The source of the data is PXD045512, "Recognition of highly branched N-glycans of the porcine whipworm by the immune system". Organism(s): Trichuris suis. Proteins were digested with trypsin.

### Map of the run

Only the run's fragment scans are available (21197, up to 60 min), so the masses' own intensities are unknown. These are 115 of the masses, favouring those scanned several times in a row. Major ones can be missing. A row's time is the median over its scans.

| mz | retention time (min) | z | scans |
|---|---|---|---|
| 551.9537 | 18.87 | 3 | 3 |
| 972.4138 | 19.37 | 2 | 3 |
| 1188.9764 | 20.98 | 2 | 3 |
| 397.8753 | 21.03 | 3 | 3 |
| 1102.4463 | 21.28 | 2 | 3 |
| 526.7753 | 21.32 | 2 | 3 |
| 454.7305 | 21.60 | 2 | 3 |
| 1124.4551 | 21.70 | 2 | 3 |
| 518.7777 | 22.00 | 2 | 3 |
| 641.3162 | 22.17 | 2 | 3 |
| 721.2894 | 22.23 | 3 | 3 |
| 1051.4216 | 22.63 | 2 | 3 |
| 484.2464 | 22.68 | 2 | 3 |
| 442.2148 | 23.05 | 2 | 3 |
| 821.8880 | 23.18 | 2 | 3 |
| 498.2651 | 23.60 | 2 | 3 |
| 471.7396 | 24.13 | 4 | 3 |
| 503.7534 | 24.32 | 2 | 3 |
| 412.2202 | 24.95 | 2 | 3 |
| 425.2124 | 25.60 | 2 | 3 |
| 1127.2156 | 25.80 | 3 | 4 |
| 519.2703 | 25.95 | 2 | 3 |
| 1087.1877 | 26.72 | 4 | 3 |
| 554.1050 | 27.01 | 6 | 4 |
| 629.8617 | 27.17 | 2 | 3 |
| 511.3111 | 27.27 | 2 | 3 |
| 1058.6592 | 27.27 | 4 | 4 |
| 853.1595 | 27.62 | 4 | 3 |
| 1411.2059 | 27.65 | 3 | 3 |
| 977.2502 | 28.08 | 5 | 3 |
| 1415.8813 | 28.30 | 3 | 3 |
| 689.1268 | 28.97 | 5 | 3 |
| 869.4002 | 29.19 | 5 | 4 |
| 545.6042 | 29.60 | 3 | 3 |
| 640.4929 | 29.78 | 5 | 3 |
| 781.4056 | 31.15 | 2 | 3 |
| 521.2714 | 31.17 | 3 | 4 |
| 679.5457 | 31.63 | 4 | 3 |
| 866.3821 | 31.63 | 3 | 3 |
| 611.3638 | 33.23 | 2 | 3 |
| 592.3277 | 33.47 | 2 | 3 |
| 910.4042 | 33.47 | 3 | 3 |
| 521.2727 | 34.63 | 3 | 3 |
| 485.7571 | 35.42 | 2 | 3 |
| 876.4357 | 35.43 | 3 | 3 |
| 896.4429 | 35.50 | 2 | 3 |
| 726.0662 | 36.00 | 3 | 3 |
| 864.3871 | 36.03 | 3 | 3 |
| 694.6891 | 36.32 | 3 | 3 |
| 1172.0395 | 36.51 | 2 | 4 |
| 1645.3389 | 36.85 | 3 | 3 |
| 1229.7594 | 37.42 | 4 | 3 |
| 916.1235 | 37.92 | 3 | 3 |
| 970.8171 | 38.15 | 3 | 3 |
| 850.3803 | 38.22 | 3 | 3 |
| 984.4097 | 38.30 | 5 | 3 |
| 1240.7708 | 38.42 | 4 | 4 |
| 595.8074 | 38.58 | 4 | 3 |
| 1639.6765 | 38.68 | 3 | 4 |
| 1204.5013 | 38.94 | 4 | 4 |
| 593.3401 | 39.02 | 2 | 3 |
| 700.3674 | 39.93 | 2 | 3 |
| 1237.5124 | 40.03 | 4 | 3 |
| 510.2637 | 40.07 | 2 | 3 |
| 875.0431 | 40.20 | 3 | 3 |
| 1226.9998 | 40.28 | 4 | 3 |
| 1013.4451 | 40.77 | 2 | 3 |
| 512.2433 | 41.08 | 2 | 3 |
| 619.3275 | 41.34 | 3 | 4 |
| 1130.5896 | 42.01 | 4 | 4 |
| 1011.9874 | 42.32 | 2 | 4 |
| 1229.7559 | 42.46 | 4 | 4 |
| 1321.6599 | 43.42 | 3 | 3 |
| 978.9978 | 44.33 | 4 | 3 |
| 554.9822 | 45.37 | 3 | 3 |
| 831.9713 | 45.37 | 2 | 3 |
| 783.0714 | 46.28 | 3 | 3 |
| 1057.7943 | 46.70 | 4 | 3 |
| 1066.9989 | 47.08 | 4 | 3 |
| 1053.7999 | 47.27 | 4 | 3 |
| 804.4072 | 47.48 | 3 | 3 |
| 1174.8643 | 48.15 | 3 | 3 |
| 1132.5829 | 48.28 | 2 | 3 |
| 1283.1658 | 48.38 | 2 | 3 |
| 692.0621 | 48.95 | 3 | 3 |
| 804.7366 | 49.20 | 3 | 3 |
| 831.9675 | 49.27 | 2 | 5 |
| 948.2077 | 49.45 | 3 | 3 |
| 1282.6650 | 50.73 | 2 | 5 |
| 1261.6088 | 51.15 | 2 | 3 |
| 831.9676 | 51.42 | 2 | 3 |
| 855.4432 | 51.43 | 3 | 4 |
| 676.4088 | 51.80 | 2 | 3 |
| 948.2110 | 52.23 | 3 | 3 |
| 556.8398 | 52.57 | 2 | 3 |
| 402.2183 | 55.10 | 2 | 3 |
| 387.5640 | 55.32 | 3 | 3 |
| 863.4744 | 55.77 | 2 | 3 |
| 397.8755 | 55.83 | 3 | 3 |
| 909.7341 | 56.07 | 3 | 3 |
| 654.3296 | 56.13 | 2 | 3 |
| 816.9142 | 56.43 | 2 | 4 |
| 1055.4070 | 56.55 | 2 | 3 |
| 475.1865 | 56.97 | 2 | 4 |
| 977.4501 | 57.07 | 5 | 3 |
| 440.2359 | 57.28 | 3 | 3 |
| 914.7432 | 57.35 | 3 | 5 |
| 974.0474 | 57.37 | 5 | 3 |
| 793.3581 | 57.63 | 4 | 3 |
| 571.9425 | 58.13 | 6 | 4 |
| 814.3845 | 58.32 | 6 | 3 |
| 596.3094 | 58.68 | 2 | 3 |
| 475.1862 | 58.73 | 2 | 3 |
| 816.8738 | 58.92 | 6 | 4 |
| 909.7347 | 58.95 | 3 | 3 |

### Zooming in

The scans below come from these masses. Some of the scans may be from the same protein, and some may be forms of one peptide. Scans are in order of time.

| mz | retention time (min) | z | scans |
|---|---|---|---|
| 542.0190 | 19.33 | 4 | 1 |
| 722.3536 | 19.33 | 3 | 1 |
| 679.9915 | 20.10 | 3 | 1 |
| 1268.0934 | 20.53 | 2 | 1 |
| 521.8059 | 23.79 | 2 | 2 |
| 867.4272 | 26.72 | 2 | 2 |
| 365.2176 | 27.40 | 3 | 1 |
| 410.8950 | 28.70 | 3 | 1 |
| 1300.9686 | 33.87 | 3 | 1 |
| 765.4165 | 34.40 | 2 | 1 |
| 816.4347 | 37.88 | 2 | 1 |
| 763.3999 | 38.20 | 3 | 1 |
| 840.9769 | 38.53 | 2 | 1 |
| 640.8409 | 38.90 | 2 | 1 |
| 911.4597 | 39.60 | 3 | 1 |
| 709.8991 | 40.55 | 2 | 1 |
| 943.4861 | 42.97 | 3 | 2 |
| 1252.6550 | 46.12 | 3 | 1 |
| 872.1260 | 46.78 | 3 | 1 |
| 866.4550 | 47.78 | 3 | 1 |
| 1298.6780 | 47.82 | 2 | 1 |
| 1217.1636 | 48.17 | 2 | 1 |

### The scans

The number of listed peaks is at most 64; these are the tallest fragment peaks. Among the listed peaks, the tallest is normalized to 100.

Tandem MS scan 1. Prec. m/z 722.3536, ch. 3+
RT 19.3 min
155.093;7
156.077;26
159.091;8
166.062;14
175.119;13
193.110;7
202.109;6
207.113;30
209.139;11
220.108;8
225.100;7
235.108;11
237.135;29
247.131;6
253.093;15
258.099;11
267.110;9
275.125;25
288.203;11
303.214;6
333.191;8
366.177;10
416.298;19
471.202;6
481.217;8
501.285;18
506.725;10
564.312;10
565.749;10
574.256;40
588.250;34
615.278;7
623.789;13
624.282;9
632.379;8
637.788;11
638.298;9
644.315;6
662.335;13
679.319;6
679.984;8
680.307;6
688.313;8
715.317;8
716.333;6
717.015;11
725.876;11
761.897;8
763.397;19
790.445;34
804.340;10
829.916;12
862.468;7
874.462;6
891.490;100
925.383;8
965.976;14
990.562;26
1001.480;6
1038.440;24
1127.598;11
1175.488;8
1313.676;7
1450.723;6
Peptide matches:
1. YAGNTHAHADHVTGTSELRK, 99%
From: Persulfide dioxygenase ETHE1, mitochondrial (M513_07379, A0A085NC71)
Matched peaks: y8 891.490, b11(2+) 588.250, y7 790.445, a2 207.113, internal HV 237.135, y9 990.562, b10 1038.440, y3 416.298, internal DH 253.093, y18(2+) 965.976, y15(2+) 829.916, y13(2+) 725.876, b12(2+) 637.788, y10 1127.598, b2 235.108, internal HV-28 209.139, y10(2+) 564.312, y5 632.379, b7 715.317, b13(2+) 688.313, b11 1175.488, internal DH-28 225.100, y12 1313.676, y2 303.214, b13-18(2+) 679.319, y13 1450.723, y8-17 874.462, y19(2+) 1001.480

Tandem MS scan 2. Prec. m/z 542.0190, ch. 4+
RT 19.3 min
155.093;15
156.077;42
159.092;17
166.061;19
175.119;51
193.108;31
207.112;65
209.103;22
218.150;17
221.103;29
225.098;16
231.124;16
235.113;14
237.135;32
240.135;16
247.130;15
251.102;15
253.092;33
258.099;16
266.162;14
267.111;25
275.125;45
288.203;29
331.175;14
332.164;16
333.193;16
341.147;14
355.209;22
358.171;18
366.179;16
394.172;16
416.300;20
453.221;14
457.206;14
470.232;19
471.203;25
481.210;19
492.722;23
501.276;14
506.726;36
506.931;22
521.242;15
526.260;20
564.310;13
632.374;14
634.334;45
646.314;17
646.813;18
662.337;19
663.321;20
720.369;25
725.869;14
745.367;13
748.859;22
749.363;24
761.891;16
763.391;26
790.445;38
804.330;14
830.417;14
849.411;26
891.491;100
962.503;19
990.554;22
The same neutral mass as scan 1, in a different charge state and at about the same time. The peaks in common include that scan's y3, y5, y7, y8, y9, y10(2+) and y13(2+).
Peptide matches:
1. YAGNTHAHADHVTGTSELRK, 90%
From: Persulfide dioxygenase ETHE1, mitochondrial (M513_07379, A0A085NC71)
Matched peaks: y8 891.491, a2 207.112, y7 790.445, y9 990.554, y3 416.300, y5 632.374, y13(2+) 725.869, y10(2+) 564.310

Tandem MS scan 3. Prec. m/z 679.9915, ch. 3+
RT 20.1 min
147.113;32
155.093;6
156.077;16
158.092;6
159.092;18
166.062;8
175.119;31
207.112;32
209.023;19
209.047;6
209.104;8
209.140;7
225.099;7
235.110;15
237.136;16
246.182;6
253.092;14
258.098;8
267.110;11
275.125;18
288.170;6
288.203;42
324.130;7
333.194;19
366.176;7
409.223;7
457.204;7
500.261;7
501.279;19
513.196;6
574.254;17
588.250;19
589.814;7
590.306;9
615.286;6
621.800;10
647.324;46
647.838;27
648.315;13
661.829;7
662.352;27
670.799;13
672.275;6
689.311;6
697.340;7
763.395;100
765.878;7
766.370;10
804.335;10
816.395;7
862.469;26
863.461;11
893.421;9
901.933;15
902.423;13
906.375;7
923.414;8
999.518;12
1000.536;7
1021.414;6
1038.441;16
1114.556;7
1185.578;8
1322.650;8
Peptide matches:
1. YAGNTHAHADHVTGTSELR selected as M+1, 99%
From: Persulfide dioxygenase ETHE1, mitochondrial (M513_07379, A0A085NC71)
Matched peaks: y7 763.395, y2 288.203, a2 207.112, y1 175.119, y6 662.352, y8 862.469, b11(2+) 588.250, internal HV 237.136, b10 1038.441, b2 235.110, y17(2+) 901.933, internal DH 253.092, y9 999.518, y17-17(2+) 893.421, internal HA 209.104, b9 923.414, y11 1185.578, y12 1322.650, internal HAD 324.130, internal DH-28 225.099, internal HV-28 209.140, y12(2+) 661.829, b9-17 906.375, y9(2+) 500.261, y10 1114.556, y13(2+) 697.340, y14(2+) 765.878, y15(2+) 816.395, b10-17 1021.414, y1-17 158.092

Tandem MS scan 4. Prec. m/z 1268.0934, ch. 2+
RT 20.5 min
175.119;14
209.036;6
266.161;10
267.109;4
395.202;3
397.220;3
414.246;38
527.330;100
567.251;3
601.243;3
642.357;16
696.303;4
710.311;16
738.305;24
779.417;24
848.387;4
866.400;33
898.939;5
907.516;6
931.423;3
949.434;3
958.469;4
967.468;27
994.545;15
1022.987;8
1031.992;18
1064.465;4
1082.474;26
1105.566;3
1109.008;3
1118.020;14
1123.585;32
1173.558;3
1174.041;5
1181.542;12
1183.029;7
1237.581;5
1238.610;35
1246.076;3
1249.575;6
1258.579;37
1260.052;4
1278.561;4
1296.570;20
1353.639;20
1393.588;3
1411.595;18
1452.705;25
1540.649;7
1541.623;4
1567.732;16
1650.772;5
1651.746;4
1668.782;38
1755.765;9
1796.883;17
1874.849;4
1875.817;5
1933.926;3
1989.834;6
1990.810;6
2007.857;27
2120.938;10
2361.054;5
Peptide matches: unidentified

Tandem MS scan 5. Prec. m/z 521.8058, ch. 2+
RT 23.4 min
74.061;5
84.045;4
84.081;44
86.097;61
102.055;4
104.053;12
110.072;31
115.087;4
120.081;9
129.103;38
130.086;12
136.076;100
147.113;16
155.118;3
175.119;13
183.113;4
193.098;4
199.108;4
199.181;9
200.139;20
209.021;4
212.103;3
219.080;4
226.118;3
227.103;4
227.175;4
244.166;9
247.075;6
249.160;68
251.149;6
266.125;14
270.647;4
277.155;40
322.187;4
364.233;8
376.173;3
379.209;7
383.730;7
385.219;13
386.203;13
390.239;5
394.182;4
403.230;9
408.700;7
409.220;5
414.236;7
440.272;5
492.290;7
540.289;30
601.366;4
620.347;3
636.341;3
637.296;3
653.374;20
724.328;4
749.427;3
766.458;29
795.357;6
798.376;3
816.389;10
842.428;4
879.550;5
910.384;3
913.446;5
Peptide matches:
1. YLLIHQQK, 99%
From: Major facilitator superfamily (MFS) profile domain-containing protein (M513_01684, A0A085MK35)
Matched peaks: Y immonium 136.076, a2 249.160, L/I immonium 86.097, K-17 immonium 84.081, b2 277.155, y1-18 129.103, H immonium 110.072, y4 540.289, y6 766.458, y5 653.374, y1 147.113, internal HQ 266.125, y3-17 386.203, y3-18 385.219, y1-17 130.086, internal LL-28 199.181, y3 403.230, internal LIH 364.233, internal LIHQ 492.290, y6(2+) 383.730, internal IHQ 379.209, internal IH 251.149, b3 390.239, y7 879.550, y7(2+) 440.272, Q-17 immonium 84.045, y4(2+) 270.647, internal HQQ 394.182, internal LL 227.175, y6-17 749.427, y5-17 636.341

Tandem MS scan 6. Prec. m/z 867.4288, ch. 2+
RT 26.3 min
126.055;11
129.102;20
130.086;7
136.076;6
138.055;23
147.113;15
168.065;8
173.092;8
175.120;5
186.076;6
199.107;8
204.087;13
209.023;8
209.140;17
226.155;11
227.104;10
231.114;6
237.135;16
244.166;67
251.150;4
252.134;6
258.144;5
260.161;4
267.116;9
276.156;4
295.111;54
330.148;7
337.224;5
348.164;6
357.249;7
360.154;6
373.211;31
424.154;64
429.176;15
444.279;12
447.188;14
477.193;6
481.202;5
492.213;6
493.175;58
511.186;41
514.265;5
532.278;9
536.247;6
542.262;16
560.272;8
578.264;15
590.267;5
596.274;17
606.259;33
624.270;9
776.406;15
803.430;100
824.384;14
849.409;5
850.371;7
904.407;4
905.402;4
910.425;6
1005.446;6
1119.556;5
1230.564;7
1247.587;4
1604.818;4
Peptide matches:
1. TAEAIQLTSSNADGEPK selected as M+2, 40%
From: Major facilitator superfamily (MFS) profile domain-containing protein (M513_01684, A0A085MK35), if the peptide is right
Matched peaks: y2 244.166, y3 373.211, y1-18 129.102, y1 147.113, y2-18 226.155, b2 173.092, y1-17 130.086, y10 1005.446, y9 iso1 905.402, y9 904.407

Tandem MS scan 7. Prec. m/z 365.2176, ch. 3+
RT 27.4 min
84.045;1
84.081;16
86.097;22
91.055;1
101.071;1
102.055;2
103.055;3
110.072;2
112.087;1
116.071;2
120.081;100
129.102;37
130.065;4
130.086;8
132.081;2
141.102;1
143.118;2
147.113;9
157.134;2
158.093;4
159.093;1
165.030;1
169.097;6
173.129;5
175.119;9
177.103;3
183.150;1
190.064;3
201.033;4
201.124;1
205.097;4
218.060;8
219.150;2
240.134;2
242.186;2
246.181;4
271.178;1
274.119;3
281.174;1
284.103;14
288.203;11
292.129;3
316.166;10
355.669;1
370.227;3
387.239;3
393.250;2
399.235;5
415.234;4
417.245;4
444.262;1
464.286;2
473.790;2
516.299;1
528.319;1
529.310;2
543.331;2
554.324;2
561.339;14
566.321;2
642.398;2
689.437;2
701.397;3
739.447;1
Peptide matches:
1. FGSLKPAFVK, 99%
From: acetyl-CoA C-acetyltransferase (M513_10116, A0A085LVG8)
Matched peaks: F immonium 120.081, y1-18 129.102, L/I immonium 86.097, K-17 immonium 84.081, y5 561.339, internal PAF 316.166, y1 147.113, y1-17 130.086, internal PA 169.097, internal SL-28 173.129, internal PAFV 415.234, b2 205.097, y2 246.181, b3-18 274.119, a2 177.103, b7 701.397, b3 292.129, y3 393.250, y6 689.437, y9(2+) 473.790, y4 464.286, internal LK 242.186, y5(2+) 281.174, internal KPAF 444.262, internal SL 201.124, internal PA-28 141.102

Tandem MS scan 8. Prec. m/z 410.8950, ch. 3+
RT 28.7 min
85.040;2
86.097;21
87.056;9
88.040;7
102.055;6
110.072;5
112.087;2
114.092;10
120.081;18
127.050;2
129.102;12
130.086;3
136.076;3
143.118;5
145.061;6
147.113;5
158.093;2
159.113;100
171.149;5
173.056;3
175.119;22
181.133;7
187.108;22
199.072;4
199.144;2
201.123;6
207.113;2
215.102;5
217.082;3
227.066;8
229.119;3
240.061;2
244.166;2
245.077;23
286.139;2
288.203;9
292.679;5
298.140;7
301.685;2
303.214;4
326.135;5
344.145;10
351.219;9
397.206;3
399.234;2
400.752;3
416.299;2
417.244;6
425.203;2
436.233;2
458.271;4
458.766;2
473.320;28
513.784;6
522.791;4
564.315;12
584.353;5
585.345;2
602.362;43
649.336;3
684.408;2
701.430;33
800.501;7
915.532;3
Peptide matches:
1. SVEDVVEGLKR, 99%
From: Major facilitator superfamily (MFS) profile domain-containing protein (M513_01684, A0A085MK35)
Matched peaks: a2 159.113, y5 602.362, y6 701.430, y4 473.320, internal ED 245.077, b2 187.108, y1 175.119, L/I immonium 86.097, internal VED 344.145, y6(2+) 351.219, internal ED-18 227.066, b3-18 298.140, y7 800.501, D immonium 88.040, y9-18(2+) 513.784, E immonium 102.055, internal VE-28 201.123, internal DV 215.102, y5-18(2+) 292.679, y5-18 584.353, internal VED-18 326.135, internal VV-28 171.149, y9(2+) 522.791, y2 303.214, y8(2+) 458.271, y7(2+) 400.752, y8 915.532, internal VE 229.119, internal ED-28 217.082, y5(2+) 301.685, internal VV 199.144, y1-17 158.093, y6-17 684.408, y3 416.299, internal VEG 286.139, R-17 immonium 112.087

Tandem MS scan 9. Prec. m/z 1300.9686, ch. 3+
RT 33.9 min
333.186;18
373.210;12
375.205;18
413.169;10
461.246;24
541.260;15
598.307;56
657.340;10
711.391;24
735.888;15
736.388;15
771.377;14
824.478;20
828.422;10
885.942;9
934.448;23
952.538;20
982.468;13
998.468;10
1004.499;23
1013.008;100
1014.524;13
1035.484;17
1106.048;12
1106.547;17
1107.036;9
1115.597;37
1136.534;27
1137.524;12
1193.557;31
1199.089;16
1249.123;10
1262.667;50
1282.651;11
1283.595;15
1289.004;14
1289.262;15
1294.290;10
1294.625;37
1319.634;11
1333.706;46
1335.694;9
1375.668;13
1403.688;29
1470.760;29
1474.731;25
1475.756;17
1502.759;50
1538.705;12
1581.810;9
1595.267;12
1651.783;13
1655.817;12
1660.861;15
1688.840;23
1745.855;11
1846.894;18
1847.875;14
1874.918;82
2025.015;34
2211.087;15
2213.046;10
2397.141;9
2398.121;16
Peptide matches: none found

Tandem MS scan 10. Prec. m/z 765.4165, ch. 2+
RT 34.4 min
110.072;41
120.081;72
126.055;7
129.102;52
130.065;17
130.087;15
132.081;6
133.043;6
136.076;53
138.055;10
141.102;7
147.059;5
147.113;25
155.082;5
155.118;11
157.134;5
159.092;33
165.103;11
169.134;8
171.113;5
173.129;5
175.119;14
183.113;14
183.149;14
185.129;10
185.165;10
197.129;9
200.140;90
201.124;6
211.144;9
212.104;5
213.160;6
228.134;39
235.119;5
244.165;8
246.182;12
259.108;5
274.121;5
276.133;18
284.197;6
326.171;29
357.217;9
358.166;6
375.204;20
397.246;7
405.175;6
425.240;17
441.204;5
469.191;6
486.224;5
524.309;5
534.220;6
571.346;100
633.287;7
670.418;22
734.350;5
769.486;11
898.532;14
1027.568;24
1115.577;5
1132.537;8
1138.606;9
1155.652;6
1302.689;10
Peptide matches:
1. NIFQEEVVPVEVK, 99%
From: acetyl-CoA C-acetyltransferase (M513_10116, A0A085LVG8)
Matched peaks: y5 571.346, a2 200.140, F immonium 120.081, y1-18 129.102, b2 228.134, internal PVE 326.171, y1 147.113, y9 1027.568, y6 670.418, b3 375.204, internal FQ 276.133, internal EVVP 425.240, y1-17 130.087, y8 898.532, y2 246.182, y7 769.486, y11 1302.689, internal VP 197.129, y3-18 357.217, y10-17 1138.606, internal VP-28 169.134, internal FQEE 534.220, internal FQE 405.175, internal QEEV 486.224

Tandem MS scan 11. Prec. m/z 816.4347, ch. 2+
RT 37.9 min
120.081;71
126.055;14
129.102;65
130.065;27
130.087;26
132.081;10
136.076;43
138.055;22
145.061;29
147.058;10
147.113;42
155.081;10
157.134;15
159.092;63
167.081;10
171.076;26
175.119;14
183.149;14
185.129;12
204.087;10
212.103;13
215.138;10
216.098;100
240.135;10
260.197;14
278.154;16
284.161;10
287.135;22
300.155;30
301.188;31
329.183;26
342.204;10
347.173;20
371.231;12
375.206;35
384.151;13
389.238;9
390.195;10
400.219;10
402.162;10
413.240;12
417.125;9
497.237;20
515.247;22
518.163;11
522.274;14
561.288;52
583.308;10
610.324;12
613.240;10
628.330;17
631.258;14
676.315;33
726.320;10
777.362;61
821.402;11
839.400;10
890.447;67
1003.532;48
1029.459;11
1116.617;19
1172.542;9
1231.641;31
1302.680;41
Peptide matches:
1. SGAIADLLLTDGDEIK selected as M+1, 99%
From: Persulfide dioxygenase ETHE1, mitochondrial (M513_07379, A0A085NC71)
Matched peaks: b3 216.098, y8 890.447, y1-18 129.102, y7 777.362, y5 561.288, y9 1003.532, y1 147.113, y12 1302.680, y6 676.315, y11 1231.641, a4 301.188, internal IAD 300.155, b2 145.061, b4 329.183, y1-17 130.087, b6 515.247, b6-18 497.237, y10 1116.617, b7 628.330, internal AI-28 157.134, y2 260.197, y3-18 371.231, internal IADL 413.240, b7-18 610.324, internal AI 185.129, internal LT 215.138, internal DLL 342.204, b5 400.219, y3 389.238, internal DGDE 417.125

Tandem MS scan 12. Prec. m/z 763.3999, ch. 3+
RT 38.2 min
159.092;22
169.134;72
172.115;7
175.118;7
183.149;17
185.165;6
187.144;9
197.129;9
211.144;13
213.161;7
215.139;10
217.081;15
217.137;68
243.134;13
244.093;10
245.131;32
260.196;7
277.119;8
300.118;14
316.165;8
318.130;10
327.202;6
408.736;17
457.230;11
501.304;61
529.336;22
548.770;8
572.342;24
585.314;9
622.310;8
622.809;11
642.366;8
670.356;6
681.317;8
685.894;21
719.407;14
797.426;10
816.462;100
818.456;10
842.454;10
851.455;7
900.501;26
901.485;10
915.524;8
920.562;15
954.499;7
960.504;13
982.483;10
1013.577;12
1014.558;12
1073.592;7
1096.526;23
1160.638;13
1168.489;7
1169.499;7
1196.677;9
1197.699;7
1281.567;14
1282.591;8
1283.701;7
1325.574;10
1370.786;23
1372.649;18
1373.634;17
Peptide matches:
1. LMTDTINEPIFLHSFPATLK, 90%
From: Asparagine--tRNA ligase, cytoplasmic (M513_00436, A0A085MNE7)
Matched peaks: a2 217.137, b2 245.131, y8 900.501, y12 1370.786, y5 529.336, y12(2+) 685.894, internal TDT-18 300.118, y10 1160.638, y9 1013.577, internal TDT 318.130, internal FPA 316.165, y2 260.196

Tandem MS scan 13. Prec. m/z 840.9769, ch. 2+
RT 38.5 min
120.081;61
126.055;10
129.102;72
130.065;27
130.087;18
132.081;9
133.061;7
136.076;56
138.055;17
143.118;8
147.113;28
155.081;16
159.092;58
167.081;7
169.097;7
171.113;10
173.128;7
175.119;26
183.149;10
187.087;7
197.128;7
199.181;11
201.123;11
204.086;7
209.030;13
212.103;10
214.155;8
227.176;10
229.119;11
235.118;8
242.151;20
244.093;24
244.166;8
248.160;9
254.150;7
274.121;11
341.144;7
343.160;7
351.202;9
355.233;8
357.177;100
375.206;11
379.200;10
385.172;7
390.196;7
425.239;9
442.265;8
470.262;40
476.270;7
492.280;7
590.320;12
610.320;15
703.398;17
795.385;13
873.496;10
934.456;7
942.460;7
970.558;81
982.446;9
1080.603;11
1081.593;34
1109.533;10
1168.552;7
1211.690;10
Peptide matches:
1. IDQLIQPGILNDLTK, 99%
From: MPN domain-containing protein (M514_21351, A0A085NAL1)
Matched peaks: b3 357.177, y9 970.558, y1-18 129.102, b4 470.262, y10-17 1081.593, y1 147.113, y1-17 130.087, y6 703.398, internal PGILND 610.320, y5 590.320, y10-18 1080.603, b2 229.119, a2 201.123, y11 1211.690, y8 873.496, y2 248.160, a4 442.265, internal QLI 355.233, y4 476.270, internal LND 343.160

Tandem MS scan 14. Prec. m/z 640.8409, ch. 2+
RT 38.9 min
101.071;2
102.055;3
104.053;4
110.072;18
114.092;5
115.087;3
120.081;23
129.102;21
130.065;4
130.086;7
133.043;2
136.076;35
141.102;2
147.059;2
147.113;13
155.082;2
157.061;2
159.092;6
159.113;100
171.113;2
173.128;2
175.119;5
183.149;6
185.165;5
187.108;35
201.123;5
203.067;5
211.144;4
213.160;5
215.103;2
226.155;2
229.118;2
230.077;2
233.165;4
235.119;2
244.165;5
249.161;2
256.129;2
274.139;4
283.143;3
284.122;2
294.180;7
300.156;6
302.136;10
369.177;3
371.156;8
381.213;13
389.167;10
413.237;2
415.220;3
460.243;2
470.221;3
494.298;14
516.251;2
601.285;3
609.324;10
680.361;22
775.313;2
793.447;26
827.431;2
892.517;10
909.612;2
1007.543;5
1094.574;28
Peptide matches:
1. SVSDVLADLSFK, 99%
From: 15-oxoprostaglandin 13-reductase (M513_05905, A0A085MU96)
Matched peaks: a2 159.113, b2 187.108, y10 1094.574, y7 793.447, F immonium 120.081, y6 680.361, y1-18 129.102, y4 494.298, y1 147.113, y3 381.213, internal VSD 302.136, y5 609.324, y8 892.517, b4 389.167, b4-18 371.156, y1-17 130.086, y2 294.180, internal LAD 300.156, internal VL-28 185.165, y9 1007.543, internal LS 201.123, internal SD 203.067, internal VL 213.160, b3 274.139, b5-18 470.221, internal SDVL 415.220, internal DL 229.118, internal LS-28 173.128, internal DV 215.103, internal VSD-18 284.122, internal LADL 413.237, b3-18 256.129

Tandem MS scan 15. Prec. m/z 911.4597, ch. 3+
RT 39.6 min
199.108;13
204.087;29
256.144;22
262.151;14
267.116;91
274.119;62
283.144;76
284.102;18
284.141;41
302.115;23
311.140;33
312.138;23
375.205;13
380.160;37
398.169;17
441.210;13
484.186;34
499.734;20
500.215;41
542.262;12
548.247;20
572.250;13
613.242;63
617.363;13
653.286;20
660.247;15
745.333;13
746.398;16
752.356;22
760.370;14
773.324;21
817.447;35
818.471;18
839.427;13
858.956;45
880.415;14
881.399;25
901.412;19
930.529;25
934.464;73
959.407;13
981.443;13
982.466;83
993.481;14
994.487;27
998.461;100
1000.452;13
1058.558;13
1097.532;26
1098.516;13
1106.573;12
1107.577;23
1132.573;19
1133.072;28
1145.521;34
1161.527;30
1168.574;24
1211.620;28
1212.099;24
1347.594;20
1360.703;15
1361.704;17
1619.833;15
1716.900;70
Peptide matches:
1. YFSAPSPEHPPVMSFQLAEIIESR, 90%
From: 15-oxoprostaglandin 13-reductase (M513_05905, A0A085MU96)
Matched peaks: a2 283.144, y15 1716.900, y15(2+) 858.956, b3-18 380.160, y7 817.447, b2 311.140, y22(2+) 1211.620, y20(2+) iso1 1133.072, y8 930.529, b5-18 548.247, b6 653.286, y20(2+) 1132.573, b3 398.169, y6 746.398, y14 1619.833, y2 262.151, y5 617.363

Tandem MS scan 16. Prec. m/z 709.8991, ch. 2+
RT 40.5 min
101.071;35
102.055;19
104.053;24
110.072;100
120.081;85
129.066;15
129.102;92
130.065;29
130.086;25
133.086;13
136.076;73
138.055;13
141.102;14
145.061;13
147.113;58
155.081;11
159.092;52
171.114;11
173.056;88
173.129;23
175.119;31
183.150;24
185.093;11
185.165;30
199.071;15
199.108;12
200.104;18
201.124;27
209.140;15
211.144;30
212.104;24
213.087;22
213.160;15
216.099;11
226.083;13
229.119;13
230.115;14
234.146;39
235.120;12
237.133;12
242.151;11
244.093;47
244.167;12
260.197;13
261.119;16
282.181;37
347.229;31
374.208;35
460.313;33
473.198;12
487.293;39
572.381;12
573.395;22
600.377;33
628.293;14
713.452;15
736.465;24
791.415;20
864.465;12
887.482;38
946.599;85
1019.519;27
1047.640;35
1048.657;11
Peptide matches:
1. DGAQTPLYLLLSK, 99%
From: Oxidoreductase, short chain dehydrogenase/reductase family protein (M513_10139, A0A085LVJ1)
Matched peaks: y1-18 129.102, b2 173.056, y8 946.599, Y immonium 136.076, y1 147.113, b3 244.093, internal PLYL 487.293, y2 234.146, Q immonium 101.071, y9 1047.640, internal PLY 374.208, internal PLYLL 600.377, y4 460.313, y3 347.229, y1-17 130.086, y6 736.465, y5 573.395, a2 145.061, b3-18 226.083, b5 473.198, a3 216.099

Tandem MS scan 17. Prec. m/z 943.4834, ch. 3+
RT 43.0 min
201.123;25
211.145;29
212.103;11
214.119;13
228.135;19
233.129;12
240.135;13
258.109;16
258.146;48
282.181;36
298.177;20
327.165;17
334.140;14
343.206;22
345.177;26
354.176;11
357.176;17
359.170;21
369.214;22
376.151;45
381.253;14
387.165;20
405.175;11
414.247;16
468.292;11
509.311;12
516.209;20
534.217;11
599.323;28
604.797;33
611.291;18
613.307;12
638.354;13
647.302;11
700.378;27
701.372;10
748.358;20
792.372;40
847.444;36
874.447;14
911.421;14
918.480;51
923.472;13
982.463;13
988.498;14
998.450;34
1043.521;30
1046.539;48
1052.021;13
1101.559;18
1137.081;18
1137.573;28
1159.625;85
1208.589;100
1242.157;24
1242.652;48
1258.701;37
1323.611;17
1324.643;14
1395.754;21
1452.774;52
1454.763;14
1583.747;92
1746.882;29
Peptide matches:
1. SGISPLAVQEVYMGHVLQAFTGQAPAR selected as M+1, 85%
From: acetyl-CoA C-acetyltransferase (M513_10116, A0A085LVG8)
Matched peaks: y11 1159.625, y14 1452.774, y9 918.480, y10 1046.539, b3 258.146, y23(2+) iso1 1242.652, y12 1258.701, y8 847.444, internal PLA 282.181, y19-17(2+) 1043.521, y16 1746.882, internal PL 211.145, y6 599.323, y21(2+) iso1 1137.573, y7 700.378, b4 345.177, internal IS 201.123, y23(2+) 1242.157, internal SPLA 369.214, y3 343.206, y13 1395.754, internal ISP 298.177, internal VQ 228.135, y21(2+) 1137.081, y20(2+) 1101.559, internal VQE 357.176, b4-18 327.165, y4 414.247, internal QE 258.109, internal PLAV 381.253, y19(2+) 1052.021, b3-18 240.135, y17(2+) 923.472, internal PLAVQE 638.354, internal PLAVQ 509.311, internal GQAP 354.176

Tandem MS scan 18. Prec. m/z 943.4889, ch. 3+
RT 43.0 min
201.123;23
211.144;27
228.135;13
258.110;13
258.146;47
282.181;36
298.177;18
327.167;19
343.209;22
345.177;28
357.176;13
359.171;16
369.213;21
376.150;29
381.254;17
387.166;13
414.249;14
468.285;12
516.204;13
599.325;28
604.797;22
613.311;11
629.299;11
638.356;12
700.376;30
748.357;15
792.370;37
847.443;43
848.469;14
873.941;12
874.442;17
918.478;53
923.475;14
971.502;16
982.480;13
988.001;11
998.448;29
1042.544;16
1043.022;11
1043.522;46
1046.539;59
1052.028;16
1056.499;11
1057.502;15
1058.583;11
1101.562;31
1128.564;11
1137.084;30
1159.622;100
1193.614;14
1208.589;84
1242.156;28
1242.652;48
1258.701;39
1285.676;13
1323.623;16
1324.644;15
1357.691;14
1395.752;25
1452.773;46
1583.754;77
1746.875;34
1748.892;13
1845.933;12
Peptide matches:
1. SGISPLAVQEVYMGHVLQAFTGQAPAR selected as M+1, 99%
From: acetyl-CoA C-acetyltransferase (M513_10116, A0A085LVG8)
Matched peaks: y11 1159.622, y10 1046.539, y9 918.478, y23(2+) iso1 1242.652, b3 258.146, y19-17(2+) 1043.522, y14 1452.773, y8 847.443, y12 1258.701, internal PLA 282.181, y16 1746.875, y20(2+) 1101.562, y7 700.376, y21(2+) 1137.084, y23(2+) 1242.156, y6 599.325, b4 345.177, internal PL 211.144, y13 1395.752, internal IS 201.123, y3 343.209, internal SPLA 369.213, b4-18 327.167, internal ISP 298.177, y16(2+) iso1 874.442, y19(2+) 1052.028, y22(2+) 1193.614, y17(2+) 923.475, b13-18 1357.691, y4 414.249, internal VQE 357.176, internal VQ 228.135, y24(2+) 1285.676, internal QE 258.110, y16(2+) 873.941, y17 1845.933, internal PLAVQE 638.356, y18(2+) 988.001, y21-17(2+) 1128.564, y19-18(2+) 1043.022

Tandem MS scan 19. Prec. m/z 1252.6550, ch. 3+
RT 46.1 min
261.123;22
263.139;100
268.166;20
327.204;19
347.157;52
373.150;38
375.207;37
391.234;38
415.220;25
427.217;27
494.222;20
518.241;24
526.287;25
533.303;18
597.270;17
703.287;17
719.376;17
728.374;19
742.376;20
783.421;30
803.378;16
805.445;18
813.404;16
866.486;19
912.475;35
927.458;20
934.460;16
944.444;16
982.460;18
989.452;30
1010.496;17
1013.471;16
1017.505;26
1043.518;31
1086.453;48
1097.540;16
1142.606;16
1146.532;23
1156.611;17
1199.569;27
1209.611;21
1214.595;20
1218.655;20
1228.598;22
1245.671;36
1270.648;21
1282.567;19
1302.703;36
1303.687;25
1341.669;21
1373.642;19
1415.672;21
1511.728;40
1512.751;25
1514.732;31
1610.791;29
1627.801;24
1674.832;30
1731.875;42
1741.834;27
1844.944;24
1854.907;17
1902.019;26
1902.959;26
Peptide matches: not identified

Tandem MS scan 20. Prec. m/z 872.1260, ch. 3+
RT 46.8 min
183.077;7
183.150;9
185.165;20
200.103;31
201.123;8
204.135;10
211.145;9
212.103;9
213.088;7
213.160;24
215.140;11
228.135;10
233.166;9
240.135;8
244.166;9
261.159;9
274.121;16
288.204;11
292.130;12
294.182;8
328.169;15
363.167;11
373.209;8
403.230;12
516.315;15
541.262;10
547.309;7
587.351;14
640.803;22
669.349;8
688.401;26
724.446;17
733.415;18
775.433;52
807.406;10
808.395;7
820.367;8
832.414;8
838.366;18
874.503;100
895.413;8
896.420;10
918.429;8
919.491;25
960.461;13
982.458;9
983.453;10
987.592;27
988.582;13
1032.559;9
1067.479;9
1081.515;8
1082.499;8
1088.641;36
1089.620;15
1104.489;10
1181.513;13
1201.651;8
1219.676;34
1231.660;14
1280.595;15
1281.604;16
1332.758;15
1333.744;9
Peptide matches:
1. AQYATM(+15.99)GVGATNVIMTIVSTAIIDR selected as M+2, 99%
From: Major facilitator superfamily (MFS) profile domain-containing protein (M513_01684, A0A085MK35)
Matched peaks: y8 874.503, y7 775.433, y10 1088.641, y11 1219.676, b2 200.103, y9 987.592, y6 688.401, internal VI 213.160, internal VI-28 185.165, b8 838.366, b13 iso1 1281.604, y4 516.315, b13 1280.595, y12 1332.758, y5 587.351, b12 1181.513, internal QY 292.130, y3 403.230, internal TI 215.140, b3 363.167, internal VGA 228.135, b11 1067.479, internal STAI 373.209, y5(2+) 294.182, y11-18 1201.651, b8-18 820.367, b2-17 183.077

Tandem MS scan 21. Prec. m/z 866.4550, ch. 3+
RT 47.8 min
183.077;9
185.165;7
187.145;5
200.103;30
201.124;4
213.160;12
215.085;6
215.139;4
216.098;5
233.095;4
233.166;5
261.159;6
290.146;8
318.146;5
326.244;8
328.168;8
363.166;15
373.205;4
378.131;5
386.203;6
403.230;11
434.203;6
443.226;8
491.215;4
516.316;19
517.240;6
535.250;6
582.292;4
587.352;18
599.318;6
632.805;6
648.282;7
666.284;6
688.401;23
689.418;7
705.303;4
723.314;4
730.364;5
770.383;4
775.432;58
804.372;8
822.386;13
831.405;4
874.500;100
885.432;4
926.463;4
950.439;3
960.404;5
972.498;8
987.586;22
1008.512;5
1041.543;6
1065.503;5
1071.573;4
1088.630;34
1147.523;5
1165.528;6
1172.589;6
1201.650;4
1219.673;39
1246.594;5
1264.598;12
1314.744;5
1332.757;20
Peptide matches:
1. AQYATMGVGATNVIMTIVSTAIIDR selected as M+1, 99%
From: Major facilitator superfamily (MFS) profile domain-containing protein (M513_01684, A0A085MK35)
Matched peaks: y8 874.500, y7 775.432, y11 1219.673, y10 1088.630, b2 200.103, y6 688.401, y9 987.586, y12 1332.757, y4 516.316, y5 587.352, b3 363.166, b8 822.386, b13 1264.598, internal VI 213.160, y3 403.230, b2-17 183.077, y2 290.146, b8-18 804.372, b6-18 648.282, internal VI-28 185.165, b4 434.203, b5 535.250, b5-18 517.240, b12 1165.528, y3-17 386.203, internal TM-18 215.085, b13-18 1246.594, internal TI-28 187.145, internal TN 216.098, b12-18 1147.523, y12-18 1314.744, b7-18 705.303, internal TI 215.139, y11-18 1201.650, b7 723.314, internal TM 233.095, b10 950.439

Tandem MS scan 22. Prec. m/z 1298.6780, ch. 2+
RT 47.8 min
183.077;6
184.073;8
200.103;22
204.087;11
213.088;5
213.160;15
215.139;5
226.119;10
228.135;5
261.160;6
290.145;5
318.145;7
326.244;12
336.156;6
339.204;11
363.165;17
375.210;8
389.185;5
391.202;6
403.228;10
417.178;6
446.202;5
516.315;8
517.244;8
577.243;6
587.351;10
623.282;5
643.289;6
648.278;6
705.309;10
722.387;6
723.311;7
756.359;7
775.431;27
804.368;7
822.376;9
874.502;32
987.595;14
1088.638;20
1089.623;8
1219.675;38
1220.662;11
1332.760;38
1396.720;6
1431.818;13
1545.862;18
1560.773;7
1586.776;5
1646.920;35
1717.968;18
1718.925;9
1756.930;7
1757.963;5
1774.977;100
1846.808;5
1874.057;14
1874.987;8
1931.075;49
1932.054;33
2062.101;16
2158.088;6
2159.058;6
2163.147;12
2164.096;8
Peptide matches:
1. AQYATMGVGATNVIMTIVSTAIIDR, 99%
From: Major facilitator superfamily (MFS) profile domain-containing protein (M513_01684, A0A085MK35)
Matched peaks: y17 1774.977, y19 1931.075, y12 1332.760, y11 1219.675, y15 1646.920, y8 874.502, y7 775.431, b2 200.103, y10 1088.638, y14 1545.862, y16 1717.968, b3 363.165, y20 2062.101, internal VI 213.160, y9 987.595, y18 1874.057, y13 1431.818, y21 2163.147, y5 587.351, y3 403.228, b7-18 705.309, b8 822.376, b5-18 517.244, y4 516.315, y17-18 1756.930, b7 723.311, b8-18 804.368, internal YAT-18 318.145, b6-18 648.278, internal YAT 336.156, b2-17 183.077, b4-17 417.178, y2 290.145, internal VGA 228.135, y17-17 1757.963, internal TI 215.139, internal TMGV 389.185

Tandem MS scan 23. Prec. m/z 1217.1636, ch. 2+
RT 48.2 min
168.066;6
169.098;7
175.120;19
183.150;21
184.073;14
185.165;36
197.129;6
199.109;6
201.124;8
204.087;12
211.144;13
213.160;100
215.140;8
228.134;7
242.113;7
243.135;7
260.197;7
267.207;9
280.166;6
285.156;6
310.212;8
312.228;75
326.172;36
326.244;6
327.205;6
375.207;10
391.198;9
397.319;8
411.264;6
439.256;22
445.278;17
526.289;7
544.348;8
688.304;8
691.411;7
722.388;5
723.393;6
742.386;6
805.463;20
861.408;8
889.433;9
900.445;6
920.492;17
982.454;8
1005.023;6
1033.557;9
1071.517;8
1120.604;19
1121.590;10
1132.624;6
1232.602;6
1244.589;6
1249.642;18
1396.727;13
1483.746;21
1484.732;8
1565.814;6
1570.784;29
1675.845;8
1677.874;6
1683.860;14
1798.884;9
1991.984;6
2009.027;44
Peptide matches:
1. LVVLPLDLSSFESIDNFVNALK, 99%
From: Oxidoreductase, short chain dehydrogenase/reductase family protein (M513_10139, A0A085LVJ1)
Matched peaks: b2 213.160, b3 312.228, y18 2009.027, internal PLD 326.172, a2 185.165, y14 1570.784, internal LPLD 439.256, y13 1483.746, internal LP-28 183.150, y7 805.463, y10 1120.604, y11 1249.642, y4 445.278, y8 920.492, y15 1683.860, internal LP 211.144, y12 1396.727, y16 1798.884, y9 1033.557, y5 544.348, internal VLP 310.212, internal LS 201.124, y2 260.197, y6 691.411, internal PLDLS 526.289, y18-17 1991.984, y13(2+) 742.386, y18(2+) 1005.023, internal VNA 285.156, y11-17 1232.602

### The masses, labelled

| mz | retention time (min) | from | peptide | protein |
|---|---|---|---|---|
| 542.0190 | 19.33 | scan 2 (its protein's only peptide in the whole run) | YAGNTHAHADHVTGTSELRK | Persulfide dioxygenase ETHE1, mitochondrial (A0A085NC71) (rests on one peptide) |
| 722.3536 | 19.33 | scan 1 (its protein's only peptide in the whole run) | YAGNTHAHADHVTGTSELRK | Persulfide dioxygenase ETHE1, mitochondrial (A0A085NC71) (rests on one peptide) |
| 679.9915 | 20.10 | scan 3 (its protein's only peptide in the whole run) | YAGNTHAHADHVTGTSELR selected as M+1 | Persulfide dioxygenase ETHE1, mitochondrial (A0A085NC71) (rests on one peptide) |
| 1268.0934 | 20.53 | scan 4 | unknown | - |
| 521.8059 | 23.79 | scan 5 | YLLIHQQK | Major facilitator superfamily (MFS) profile domain-containing protein (A0A085MK35) |
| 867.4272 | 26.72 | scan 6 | TAEAIQLTSSNADGEPK selected as M+2 (only a guess) | Major facilitator superfamily (MFS) profile domain-containing protein (A0A085MK35), if the peptide is right |
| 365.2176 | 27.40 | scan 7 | FGSLKPAFVK | acetyl-CoA C-acetyltransferase (A0A085LVG8) |
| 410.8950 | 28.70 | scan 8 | SVEDVVEGLKR | Major facilitator superfamily (MFS) profile domain-containing protein (A0A085MK35) |
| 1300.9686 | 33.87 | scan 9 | unknown | - |
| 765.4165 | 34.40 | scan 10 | NIFQEEVVPVEVK | acetyl-CoA C-acetyltransferase (A0A085LVG8) |
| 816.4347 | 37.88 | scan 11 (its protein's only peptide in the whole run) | SGAIADLLLTDGDEIK selected as M+1 | Persulfide dioxygenase ETHE1, mitochondrial (A0A085NC71) (rests on one peptide) |
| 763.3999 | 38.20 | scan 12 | LMTDTINEPIFLHSFPATLK | Asparagine--tRNA ligase, cytoplasmic (A0A085MNE7) |
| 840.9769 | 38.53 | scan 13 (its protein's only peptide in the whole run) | IDQLIQPGILNDLTK | MPN domain-containing protein (A0A085NAL1) (rests on one peptide) |
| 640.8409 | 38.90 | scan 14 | SVSDVLADLSFK | 15-oxoprostaglandin 13-reductase (A0A085MU96) |
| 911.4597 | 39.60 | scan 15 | YFSAPSPEHPPVMSFQLAEIIESR | 15-oxoprostaglandin 13-reductase (A0A085MU96) |
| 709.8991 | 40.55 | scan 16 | DGAQTPLYLLLSK | Oxidoreductase, short chain dehydrogenase/reductase family protein (A0A085LVJ1) |
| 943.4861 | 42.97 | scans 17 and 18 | SGISPLAVQEVYMGHVLQAFTGQAPAR selected as M+1 | acetyl-CoA C-acetyltransferase (A0A085LVG8) |
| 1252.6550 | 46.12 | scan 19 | unknown | - |
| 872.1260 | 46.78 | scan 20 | AQYATM(+15.99)GVGATNVIMTIVSTAIIDR selected as M+2 | Major facilitator superfamily (MFS) profile domain-containing protein (A0A085MK35) |
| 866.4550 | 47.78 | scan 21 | AQYATMGVGATNVIMTIVSTAIIDR selected as M+1 | Major facilitator superfamily (MFS) profile domain-containing protein (A0A085MK35) |
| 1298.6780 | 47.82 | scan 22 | AQYATMGVGATNVIMTIVSTAIIDR | Major facilitator superfamily (MFS) profile domain-containing protein (A0A085MK35) |
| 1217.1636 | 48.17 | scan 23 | LVVLPLDLSSFESIDNFVNALK | Oxidoreductase, short chain dehydrogenase/reductase family protein (A0A085LVJ1) |

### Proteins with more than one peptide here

- Scans 1, 2, 3 and 11: 3 peptides of Persulfide dioxygenase ETHE1, mitochondrial (M513_07379, A0A085NC71). These scans cover residues 57-76 and 89-104 of its 251 residues.
- Scans 5, 8, 20, 21 and 22: 3 peptides of Major facilitator superfamily (MFS) profile domain-containing protein (M513_01684, A0A085MK35). These scans cover residues 296-303, 392-416 and 545-555 of its 560 residues. Scan 6 may belong here too.
- Scans 7, 10, 17 and 18: 3 peptides of acetyl-CoA C-acetyltransferase (M513_10116, A0A085LVG8). These scans cover residues 64-90, 214-226 and 248-257 of its 411 residues.
- Scans 14 and 15: 2 peptides of 15-oxoprostaglandin 13-reductase (M513_05905, A0A085MU96). These scans cover residues 52-75 and 200-211 of its 331 residues.
- Scans 16 and 23: 2 peptides of Oxidoreductase, short chain dehydrogenase/reductase family protein (M513_10139, A0A085LVJ1). These scans cover residues 97-118 and 276-288 of its 559 residues.